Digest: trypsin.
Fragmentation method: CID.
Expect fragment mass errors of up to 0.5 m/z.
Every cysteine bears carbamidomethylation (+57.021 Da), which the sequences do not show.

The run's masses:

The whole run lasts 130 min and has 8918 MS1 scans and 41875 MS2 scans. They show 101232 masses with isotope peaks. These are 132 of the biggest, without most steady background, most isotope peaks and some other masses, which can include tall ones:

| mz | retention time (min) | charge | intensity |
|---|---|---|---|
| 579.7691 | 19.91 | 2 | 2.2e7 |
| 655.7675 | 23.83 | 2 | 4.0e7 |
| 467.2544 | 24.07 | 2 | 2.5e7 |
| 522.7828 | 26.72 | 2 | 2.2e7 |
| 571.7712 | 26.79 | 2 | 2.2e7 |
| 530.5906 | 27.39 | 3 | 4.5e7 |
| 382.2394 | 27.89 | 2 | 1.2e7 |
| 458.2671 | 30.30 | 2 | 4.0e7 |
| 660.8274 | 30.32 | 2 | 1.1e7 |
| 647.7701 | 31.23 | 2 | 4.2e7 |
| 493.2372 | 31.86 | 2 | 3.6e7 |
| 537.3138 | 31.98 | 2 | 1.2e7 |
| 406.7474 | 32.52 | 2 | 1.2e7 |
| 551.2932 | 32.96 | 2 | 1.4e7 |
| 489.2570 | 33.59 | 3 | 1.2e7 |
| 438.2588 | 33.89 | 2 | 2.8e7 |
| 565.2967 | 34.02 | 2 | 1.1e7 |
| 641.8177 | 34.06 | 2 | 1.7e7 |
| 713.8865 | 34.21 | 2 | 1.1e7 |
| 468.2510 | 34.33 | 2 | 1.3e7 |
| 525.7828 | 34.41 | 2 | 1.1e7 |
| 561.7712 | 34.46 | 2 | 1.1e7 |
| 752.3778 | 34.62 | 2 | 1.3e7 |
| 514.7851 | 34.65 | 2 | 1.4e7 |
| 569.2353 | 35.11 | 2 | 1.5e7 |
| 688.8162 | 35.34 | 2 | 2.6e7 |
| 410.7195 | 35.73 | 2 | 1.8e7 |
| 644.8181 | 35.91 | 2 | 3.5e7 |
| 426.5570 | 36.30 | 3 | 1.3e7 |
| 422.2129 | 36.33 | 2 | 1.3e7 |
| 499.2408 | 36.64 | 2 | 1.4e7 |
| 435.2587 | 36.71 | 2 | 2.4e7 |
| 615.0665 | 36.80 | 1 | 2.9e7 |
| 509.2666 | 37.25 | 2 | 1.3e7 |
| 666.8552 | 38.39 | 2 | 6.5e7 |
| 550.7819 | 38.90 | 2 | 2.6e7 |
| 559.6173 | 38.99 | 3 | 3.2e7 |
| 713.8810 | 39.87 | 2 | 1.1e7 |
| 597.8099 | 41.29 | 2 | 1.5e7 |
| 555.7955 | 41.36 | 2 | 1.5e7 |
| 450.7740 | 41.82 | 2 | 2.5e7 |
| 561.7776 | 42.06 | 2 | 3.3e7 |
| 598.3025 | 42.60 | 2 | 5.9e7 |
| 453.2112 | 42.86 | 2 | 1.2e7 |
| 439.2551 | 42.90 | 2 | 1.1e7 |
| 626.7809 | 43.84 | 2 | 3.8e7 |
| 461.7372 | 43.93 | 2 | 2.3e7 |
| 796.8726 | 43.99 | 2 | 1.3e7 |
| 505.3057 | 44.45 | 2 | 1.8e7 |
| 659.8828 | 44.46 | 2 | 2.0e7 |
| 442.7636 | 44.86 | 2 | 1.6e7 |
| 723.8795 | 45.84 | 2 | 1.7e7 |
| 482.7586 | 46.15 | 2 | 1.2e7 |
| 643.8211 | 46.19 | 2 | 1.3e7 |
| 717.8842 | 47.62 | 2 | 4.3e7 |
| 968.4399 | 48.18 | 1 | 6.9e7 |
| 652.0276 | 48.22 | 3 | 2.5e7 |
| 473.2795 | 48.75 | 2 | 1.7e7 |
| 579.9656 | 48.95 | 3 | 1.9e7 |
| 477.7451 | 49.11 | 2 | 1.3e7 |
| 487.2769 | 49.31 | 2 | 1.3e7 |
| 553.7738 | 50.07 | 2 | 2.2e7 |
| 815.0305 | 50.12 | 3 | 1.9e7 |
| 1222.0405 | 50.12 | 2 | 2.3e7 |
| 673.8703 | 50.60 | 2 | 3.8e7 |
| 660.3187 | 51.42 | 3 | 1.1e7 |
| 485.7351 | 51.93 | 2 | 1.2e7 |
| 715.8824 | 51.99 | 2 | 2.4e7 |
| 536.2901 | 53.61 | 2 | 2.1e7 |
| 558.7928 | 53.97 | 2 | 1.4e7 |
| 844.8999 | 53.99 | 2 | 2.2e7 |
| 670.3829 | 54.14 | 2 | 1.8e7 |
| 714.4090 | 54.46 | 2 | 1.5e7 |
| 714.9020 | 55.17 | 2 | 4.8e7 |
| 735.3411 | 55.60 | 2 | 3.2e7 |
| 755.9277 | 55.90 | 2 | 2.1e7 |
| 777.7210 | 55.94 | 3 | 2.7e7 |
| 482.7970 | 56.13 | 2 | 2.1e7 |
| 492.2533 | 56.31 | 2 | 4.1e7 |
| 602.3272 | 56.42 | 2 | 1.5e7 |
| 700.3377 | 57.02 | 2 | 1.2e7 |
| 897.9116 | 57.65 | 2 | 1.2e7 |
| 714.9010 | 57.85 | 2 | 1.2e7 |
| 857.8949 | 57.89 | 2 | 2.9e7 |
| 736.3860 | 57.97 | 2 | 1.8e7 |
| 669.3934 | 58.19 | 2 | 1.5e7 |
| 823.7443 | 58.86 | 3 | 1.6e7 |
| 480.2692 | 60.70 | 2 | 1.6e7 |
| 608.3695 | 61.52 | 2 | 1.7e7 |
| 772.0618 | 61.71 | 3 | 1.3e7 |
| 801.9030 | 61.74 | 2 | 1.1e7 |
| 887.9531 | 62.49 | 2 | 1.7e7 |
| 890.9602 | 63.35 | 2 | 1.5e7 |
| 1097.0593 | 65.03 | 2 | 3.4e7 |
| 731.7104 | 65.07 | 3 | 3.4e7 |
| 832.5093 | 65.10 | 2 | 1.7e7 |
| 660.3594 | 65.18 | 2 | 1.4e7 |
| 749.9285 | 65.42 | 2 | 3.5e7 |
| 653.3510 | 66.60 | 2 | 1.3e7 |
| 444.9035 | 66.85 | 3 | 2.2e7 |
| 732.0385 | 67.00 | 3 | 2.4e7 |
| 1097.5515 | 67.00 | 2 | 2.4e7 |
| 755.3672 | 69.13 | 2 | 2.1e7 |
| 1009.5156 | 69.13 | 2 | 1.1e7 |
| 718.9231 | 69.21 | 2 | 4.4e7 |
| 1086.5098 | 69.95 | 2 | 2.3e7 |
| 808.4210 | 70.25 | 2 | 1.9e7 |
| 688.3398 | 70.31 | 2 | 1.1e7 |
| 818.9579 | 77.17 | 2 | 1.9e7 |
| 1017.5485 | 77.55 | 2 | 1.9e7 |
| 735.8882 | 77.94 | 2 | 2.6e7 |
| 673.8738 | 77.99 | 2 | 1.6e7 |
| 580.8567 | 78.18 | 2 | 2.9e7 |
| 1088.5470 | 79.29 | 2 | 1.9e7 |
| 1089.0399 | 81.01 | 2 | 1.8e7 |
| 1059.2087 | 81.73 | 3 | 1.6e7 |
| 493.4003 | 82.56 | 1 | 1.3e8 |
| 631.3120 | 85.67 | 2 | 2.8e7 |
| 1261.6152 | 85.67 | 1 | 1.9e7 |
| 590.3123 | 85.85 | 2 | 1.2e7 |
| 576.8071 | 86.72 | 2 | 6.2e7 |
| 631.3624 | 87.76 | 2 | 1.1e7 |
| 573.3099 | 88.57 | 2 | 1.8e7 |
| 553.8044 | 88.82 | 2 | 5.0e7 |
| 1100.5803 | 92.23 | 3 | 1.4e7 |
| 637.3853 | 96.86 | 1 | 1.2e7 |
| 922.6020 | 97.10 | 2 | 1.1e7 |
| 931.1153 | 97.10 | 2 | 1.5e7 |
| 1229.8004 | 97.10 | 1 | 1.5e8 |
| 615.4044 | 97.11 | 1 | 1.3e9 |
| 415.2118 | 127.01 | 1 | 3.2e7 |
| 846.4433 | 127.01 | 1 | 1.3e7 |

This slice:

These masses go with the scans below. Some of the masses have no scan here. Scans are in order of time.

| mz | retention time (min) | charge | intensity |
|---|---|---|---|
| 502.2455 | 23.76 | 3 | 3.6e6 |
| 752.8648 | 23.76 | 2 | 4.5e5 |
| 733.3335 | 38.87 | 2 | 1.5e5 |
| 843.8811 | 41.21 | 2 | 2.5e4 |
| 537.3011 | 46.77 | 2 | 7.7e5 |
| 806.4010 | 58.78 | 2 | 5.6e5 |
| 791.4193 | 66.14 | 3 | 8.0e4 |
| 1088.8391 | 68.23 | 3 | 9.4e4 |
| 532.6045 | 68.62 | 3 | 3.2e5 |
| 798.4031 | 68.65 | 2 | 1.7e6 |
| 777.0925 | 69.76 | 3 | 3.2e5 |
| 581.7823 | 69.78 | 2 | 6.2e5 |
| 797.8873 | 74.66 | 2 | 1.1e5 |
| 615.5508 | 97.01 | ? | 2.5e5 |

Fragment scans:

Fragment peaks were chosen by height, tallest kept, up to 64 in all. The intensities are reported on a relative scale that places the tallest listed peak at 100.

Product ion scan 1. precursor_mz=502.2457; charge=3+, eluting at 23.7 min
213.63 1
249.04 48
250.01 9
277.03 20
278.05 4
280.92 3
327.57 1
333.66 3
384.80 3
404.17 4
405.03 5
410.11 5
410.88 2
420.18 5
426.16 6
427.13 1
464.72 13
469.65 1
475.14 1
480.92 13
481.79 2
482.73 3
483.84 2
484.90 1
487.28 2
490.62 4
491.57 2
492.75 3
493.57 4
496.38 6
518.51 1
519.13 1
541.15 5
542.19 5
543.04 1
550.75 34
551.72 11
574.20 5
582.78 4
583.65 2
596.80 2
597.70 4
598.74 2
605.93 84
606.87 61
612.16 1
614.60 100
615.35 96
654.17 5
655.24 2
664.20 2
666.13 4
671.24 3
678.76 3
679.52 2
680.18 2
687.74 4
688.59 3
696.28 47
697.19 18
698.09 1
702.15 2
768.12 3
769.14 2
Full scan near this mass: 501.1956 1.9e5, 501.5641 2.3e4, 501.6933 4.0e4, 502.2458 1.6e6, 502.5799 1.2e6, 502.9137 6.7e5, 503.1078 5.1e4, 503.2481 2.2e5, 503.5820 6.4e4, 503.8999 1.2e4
ID: LYQNM[Oxidation]ANLDHAAK
Conf.: very strong, 99%
Could also be: none
Peak assignments:
y(11)++	614.60
a(2)	249.04
y(12)++	696.28
y(10)++	550.75
b(2)	277.03
y(12)+++	464.72
y(4)	426.16
b(3)	405.03
y(5)	541.15
y(6)	654.17
y(8)++	420.18
b(5)	666.13
b(8)++	482.73
y(7)++	384.80
y(6) iso1	655.24
y(4) iso1	427.13

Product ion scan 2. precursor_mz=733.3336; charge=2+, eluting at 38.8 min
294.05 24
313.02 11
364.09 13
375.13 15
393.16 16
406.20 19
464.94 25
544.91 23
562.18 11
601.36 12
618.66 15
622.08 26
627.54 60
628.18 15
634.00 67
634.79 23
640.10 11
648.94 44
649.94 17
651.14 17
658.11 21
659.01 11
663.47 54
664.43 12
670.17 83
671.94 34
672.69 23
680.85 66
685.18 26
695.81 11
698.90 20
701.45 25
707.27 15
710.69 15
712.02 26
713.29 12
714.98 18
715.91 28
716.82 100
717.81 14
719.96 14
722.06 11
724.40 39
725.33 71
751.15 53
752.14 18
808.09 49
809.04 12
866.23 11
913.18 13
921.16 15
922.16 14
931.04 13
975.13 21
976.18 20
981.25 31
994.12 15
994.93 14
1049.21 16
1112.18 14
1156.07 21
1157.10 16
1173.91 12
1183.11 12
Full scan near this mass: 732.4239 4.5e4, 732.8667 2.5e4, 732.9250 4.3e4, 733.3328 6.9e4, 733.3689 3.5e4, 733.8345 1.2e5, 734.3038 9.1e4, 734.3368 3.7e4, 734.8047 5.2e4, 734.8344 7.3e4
ID: SAVDTALADSECAR
Conf.: strong, 90%
Could also be: none
Peak assignments:
y(7)	808.09
p-H2O++	724.40
y(5)	622.08
b(6)	544.91
b(7)	658.11
y(3)	406.20
y(8)	921.16
b(10)-H2O	913.18
y(7) iso1	809.04
b(7)-H2O	640.10
b(7) iso1	659.01

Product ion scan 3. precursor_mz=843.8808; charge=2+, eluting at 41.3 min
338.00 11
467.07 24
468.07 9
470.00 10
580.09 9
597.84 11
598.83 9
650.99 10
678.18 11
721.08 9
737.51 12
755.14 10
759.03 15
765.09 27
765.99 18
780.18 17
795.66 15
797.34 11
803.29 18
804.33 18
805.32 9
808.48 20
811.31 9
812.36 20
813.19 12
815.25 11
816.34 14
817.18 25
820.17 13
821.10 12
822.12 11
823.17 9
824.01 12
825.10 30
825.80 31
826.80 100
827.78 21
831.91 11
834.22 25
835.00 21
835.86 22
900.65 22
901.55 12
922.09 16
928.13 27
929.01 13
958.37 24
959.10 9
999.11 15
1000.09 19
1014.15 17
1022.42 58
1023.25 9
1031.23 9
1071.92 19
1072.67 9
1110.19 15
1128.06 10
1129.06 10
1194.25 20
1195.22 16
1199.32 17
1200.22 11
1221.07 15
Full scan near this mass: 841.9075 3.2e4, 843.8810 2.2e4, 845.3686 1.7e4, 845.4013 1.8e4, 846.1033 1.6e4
ID: LCDVAEAYSTDDTVK
Conf.: strong, 90%
Could also be: none
Peak assignments:
y(8)	928.13
y(7)	765.09
y(11)	1199.32
b(8)	922.09
y(9)	999.11
b(7)	759.03
b(10)	1110.19
y(8) iso1	929.01
y(11) iso1	1200.22
y(6)	678.18
b(4)-H2O	470.00

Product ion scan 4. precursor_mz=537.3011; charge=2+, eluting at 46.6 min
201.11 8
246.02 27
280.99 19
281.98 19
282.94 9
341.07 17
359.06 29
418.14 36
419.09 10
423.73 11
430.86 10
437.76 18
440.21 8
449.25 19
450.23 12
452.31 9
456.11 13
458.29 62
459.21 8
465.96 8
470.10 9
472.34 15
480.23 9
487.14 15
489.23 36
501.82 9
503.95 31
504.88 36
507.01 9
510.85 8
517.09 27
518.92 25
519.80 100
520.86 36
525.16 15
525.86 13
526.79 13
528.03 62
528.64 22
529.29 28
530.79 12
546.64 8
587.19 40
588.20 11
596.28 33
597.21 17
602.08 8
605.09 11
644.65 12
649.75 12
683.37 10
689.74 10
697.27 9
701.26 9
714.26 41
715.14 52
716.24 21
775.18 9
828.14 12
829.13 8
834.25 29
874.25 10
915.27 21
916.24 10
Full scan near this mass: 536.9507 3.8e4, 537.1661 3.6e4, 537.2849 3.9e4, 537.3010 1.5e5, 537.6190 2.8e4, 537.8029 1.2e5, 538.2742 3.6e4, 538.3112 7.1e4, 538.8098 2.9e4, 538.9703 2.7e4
ID: ASSEGLGLLAR
Conf.: moderate, 75%
Could also be: none of these - very weak, 25%
Peak assignments:
p-H2O++	528.03
y(9)++	458.29
b(8)	715.14
y(3)	359.06
y(5)	529.29
b(3) or y(2)	246.02
b(8) iso1	716.24
y(9)	915.27
y(3)-H2O	341.07
y(4)	472.34
b(9) or y(8)	828.14
y(9) iso1	916.24
y(10)++	501.82
b(8)-H2O	697.27
b(7)	602.08

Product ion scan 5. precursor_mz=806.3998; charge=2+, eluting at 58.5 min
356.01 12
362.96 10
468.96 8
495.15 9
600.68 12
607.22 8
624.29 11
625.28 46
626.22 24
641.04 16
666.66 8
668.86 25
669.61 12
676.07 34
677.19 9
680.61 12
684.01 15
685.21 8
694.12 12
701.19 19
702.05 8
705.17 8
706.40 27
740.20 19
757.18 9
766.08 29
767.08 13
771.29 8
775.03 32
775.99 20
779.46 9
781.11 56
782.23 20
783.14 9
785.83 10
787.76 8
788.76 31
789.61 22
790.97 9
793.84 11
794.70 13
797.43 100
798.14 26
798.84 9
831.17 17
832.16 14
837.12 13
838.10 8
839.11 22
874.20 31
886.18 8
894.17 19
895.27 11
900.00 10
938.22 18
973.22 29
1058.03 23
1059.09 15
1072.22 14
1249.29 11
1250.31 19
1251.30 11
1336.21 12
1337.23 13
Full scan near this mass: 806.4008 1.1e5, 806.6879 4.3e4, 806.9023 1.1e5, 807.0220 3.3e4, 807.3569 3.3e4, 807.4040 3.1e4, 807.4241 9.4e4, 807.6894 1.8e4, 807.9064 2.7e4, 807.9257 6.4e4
ID: QFSPEEISSM[Oxidation]VLTK
Conf.: very strong, 99%
Could also be: none
Peak assignments:
p-H2O++	797.43
y(7)	781.11
y(11)++	625.28
y(6)-H2O	676.07
y(12)++	668.86
y(7) iso1	782.23
y(8)	894.17
b(6)-NH3	701.19
b(7)	831.17
y(6)	694.12
y(11)	1249.29
y(8) iso1	895.27
b(3)	362.96
y(6)-H2O iso1	677.19
b(6)-NH3 iso1	702.05
y(5)	607.22

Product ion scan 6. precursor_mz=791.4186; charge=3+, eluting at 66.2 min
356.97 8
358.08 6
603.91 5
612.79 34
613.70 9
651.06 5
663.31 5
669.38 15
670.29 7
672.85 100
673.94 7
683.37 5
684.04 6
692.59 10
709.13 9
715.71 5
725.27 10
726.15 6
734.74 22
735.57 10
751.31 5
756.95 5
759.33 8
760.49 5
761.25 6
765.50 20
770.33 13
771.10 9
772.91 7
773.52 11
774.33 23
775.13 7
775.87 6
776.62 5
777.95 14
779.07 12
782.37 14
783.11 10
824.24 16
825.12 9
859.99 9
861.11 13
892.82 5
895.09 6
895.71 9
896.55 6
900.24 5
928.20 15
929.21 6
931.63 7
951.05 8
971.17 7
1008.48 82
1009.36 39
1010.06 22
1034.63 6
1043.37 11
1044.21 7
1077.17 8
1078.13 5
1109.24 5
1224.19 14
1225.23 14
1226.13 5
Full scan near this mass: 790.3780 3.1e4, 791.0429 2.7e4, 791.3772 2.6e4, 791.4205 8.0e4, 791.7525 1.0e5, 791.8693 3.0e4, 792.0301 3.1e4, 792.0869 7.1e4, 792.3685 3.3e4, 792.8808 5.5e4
ID: LGWPEAAPYDAIHVGAAAPQIPK
Conf.: weak, 40%
Could also be: none of these - weak, 60%
Peak assignments:
y(20)+++	672.85
b(20)++ or y(20)++	1008.48
y(21)+++	734.74
b(7)	725.27
y(18)++	895.71
y(17)++	859.99
b(3) or y(3)	356.97
b(7) iso1	726.15
y(15)++	775.87

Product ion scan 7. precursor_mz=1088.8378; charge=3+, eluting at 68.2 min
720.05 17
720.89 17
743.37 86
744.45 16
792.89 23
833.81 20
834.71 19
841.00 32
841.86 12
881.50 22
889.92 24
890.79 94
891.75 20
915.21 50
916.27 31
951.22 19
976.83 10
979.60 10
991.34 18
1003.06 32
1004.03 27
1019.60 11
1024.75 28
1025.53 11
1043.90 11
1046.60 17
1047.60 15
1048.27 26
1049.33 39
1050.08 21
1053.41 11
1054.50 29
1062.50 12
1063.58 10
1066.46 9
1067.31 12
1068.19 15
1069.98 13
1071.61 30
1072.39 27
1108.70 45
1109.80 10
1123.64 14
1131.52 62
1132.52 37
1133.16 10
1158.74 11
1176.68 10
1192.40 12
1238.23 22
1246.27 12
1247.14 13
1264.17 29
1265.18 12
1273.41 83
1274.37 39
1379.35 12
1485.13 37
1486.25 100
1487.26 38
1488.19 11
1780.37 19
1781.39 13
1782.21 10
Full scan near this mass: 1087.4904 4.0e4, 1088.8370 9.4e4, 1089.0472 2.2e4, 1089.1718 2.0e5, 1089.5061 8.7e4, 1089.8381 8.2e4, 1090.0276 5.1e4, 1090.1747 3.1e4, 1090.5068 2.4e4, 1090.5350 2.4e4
ID: RLDDAYSDIPAFMNAVPEKQPDAPDDVTSS
Conf.: strong, 90%
Could also be: none
Peak assignments:
b(27)++	1486.25
b(16)++	890.79
y(14)++	743.37
b(23)++	1273.41
b(20)++ or y(11)	1131.52
y(21)++	1108.70
b(9)	1049.33
y(10) or b(18)++	1003.06
b(15)++	841.00
b(23)-H2O++	1264.17
y(19)++ or b(28)+++	1024.75
y(15)++	792.89
b(16)-H2O++ or b(24)+++	881.50
y(18)++	951.22
b(27)+++	991.34
y(7)	720.05
b(25)++	1379.35
b(19)++	1067.31

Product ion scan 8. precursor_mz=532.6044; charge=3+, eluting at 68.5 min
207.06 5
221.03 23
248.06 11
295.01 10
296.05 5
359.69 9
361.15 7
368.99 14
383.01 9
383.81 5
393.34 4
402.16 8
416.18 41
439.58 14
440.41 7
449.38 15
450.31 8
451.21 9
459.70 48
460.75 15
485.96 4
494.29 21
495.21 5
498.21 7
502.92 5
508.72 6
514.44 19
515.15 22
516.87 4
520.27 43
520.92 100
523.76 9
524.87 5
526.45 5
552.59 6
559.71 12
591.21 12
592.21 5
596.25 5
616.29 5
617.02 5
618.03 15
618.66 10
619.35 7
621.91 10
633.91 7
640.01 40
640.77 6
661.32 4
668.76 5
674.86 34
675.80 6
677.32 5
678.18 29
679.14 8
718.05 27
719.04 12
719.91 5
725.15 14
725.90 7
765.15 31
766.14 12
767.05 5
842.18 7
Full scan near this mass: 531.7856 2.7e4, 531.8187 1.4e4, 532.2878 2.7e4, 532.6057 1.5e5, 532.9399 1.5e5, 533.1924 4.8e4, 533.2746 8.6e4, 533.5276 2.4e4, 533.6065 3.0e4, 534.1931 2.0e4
Against scan 5, this peptide measures about 15.99 Da lighter. Shifted by that mass: scan 5's y(5) to 591.21, y(6) to 678.18, y(7) to 765.15.
ID: QFSPEEISSMVLTK
Conf.: very strong, 99%
Could also be: none
Peak assignments:
b(8)++	459.70
b(7)++	416.18
b(12)++	674.86
y(7)	765.15
y(6)	678.18
b(6)	718.05
b(9)-H2O++	494.29
b(11)++	618.03
y(8)++	439.58
b(13)++ or y(13)-H2O++	725.15
y(7) iso1	766.14
b(6) iso1	719.04
y(5)	591.21
b(10)-H2O++ or y(10)-H2O++	559.71
y(2)	248.06
y(7)++	383.01
y(6) iso1	679.14
y(3)	361.15
y(5) iso1	592.21

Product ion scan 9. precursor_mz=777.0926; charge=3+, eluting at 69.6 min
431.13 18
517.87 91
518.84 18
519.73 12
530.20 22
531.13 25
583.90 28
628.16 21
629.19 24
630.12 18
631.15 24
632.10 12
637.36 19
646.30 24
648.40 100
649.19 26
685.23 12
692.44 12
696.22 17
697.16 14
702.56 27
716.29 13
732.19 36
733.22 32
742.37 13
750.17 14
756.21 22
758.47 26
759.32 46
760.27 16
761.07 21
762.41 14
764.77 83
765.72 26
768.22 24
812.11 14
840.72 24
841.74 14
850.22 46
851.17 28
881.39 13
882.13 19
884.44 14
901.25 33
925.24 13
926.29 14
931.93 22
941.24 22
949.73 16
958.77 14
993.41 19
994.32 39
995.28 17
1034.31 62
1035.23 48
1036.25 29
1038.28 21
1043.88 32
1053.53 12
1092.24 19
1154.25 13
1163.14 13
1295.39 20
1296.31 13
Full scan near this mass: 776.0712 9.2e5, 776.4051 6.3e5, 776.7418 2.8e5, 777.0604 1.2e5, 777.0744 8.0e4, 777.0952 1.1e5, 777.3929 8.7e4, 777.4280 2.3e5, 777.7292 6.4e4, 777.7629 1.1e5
ID: ALKEELQLLQEPGSYVGEVVK
Conf.: very strong, 99%
Could also be: none
Peak assignments:
b(11)++	648.40
y(10)++	517.87
y(10) or b(19)-NH3++	1034.31
b(15)++	850.22
y(14)++	759.32
b(10)++	583.90
y(5)	531.13
y(12)++	646.30
b(18)++	993.41
b(20)++	1092.24

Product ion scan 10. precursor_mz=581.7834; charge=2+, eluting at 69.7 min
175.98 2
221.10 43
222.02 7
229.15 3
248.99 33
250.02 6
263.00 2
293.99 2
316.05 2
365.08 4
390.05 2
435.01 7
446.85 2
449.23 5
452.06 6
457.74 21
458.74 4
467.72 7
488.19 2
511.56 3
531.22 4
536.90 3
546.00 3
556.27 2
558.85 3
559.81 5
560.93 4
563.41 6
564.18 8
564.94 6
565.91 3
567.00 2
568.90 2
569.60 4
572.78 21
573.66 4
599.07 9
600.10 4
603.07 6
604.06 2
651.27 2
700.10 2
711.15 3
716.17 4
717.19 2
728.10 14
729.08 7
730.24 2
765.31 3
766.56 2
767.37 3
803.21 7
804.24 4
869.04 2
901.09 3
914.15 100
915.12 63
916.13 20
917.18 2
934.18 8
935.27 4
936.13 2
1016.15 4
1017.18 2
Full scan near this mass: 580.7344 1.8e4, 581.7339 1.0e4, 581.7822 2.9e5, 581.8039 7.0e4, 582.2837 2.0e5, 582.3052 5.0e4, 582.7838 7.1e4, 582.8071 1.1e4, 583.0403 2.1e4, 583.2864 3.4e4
ID: TFWEFSAFK
Conf.: very strong, 99%
Could also be: none
Peak assignments:
y(7)	914.15
y(7) iso1	915.12
a(2)	221.10
b(2)	248.99
y(7)++	457.74
p-H2O++	572.78
y(6)	728.10
y(5)	599.07
b(4)	564.18
y(6) iso1	729.08
y(4)	452.06
y(5) iso1	600.10
b(8)	1016.15
y(3)	365.08
b(4)-H2O	546.00
y(2)	293.99
b(8) iso1	1017.18

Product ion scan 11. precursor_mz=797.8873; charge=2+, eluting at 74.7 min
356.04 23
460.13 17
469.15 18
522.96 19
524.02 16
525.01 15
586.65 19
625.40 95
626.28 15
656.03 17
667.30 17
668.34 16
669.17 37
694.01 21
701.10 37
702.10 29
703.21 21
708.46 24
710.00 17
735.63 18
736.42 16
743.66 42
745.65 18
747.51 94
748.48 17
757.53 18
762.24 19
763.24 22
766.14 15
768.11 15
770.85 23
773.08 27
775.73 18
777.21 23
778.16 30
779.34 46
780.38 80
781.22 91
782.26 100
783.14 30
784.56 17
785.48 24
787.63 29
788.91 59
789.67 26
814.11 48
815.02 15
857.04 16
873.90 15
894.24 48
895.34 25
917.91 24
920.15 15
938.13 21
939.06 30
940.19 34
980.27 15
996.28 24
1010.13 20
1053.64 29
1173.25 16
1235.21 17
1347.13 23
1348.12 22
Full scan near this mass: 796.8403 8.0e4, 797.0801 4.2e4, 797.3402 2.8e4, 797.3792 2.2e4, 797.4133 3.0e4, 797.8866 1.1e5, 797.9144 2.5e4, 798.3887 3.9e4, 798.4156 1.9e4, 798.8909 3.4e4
Against scan 5, this peptide measures about 17.03 Da lighter. Shared peaks include scan 5's y(6), y(7), y(8), y(11)++ and y(12)++. Moved by the same mass: scan 5's b(7) to 814.11.
ID: [Gln->pyro-Glu]-QFSPEEISSM[Oxidation]VLTK
Conf.: very strong, 98%
Could also be: none
Peak assignments:
y(11)++	625.40
y(7)	781.22
p-H2O++	788.91
y(8)	894.24
b(7)	814.11
b(6)	701.10
y(12)++	669.17
y(8) iso1	895.34
y(7)-H2O	763.24
y(6)	694.01
y(4)	460.13
b(7) iso1	815.02

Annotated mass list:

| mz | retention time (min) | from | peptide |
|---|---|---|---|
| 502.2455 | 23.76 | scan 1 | LYQNM[Oxidation]ANLDHAAK |
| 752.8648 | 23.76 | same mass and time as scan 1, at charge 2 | LYQNM[Oxidation]ANLDHAAK |
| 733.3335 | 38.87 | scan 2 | SAVDTALADSECAR |
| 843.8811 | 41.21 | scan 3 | LCDVAEAYSTDDTVK |
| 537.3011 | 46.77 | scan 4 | ASSEGLGLLAR (uncertain) |
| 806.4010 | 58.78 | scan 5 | QFSPEEISSM[Oxidation]VLTK |
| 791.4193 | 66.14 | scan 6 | LGWPEAAPYDAIHVGAAAPQIPK (only a guess) |
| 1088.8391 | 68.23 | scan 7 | RLDDAYSDIPAFMNAVPEKQPDAPDDVTSS |
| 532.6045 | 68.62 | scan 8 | QFSPEEISSMVLTK |
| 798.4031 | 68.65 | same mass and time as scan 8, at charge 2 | QFSPEEISSMVLTK |
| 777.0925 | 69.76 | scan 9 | ALKEELQLLQEPGSYVGEVVK |
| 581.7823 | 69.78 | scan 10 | TFWEFSAFK |
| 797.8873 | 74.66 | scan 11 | [Gln->pyro-Glu]-QFSPEEISSM[Oxidation]VLTK |
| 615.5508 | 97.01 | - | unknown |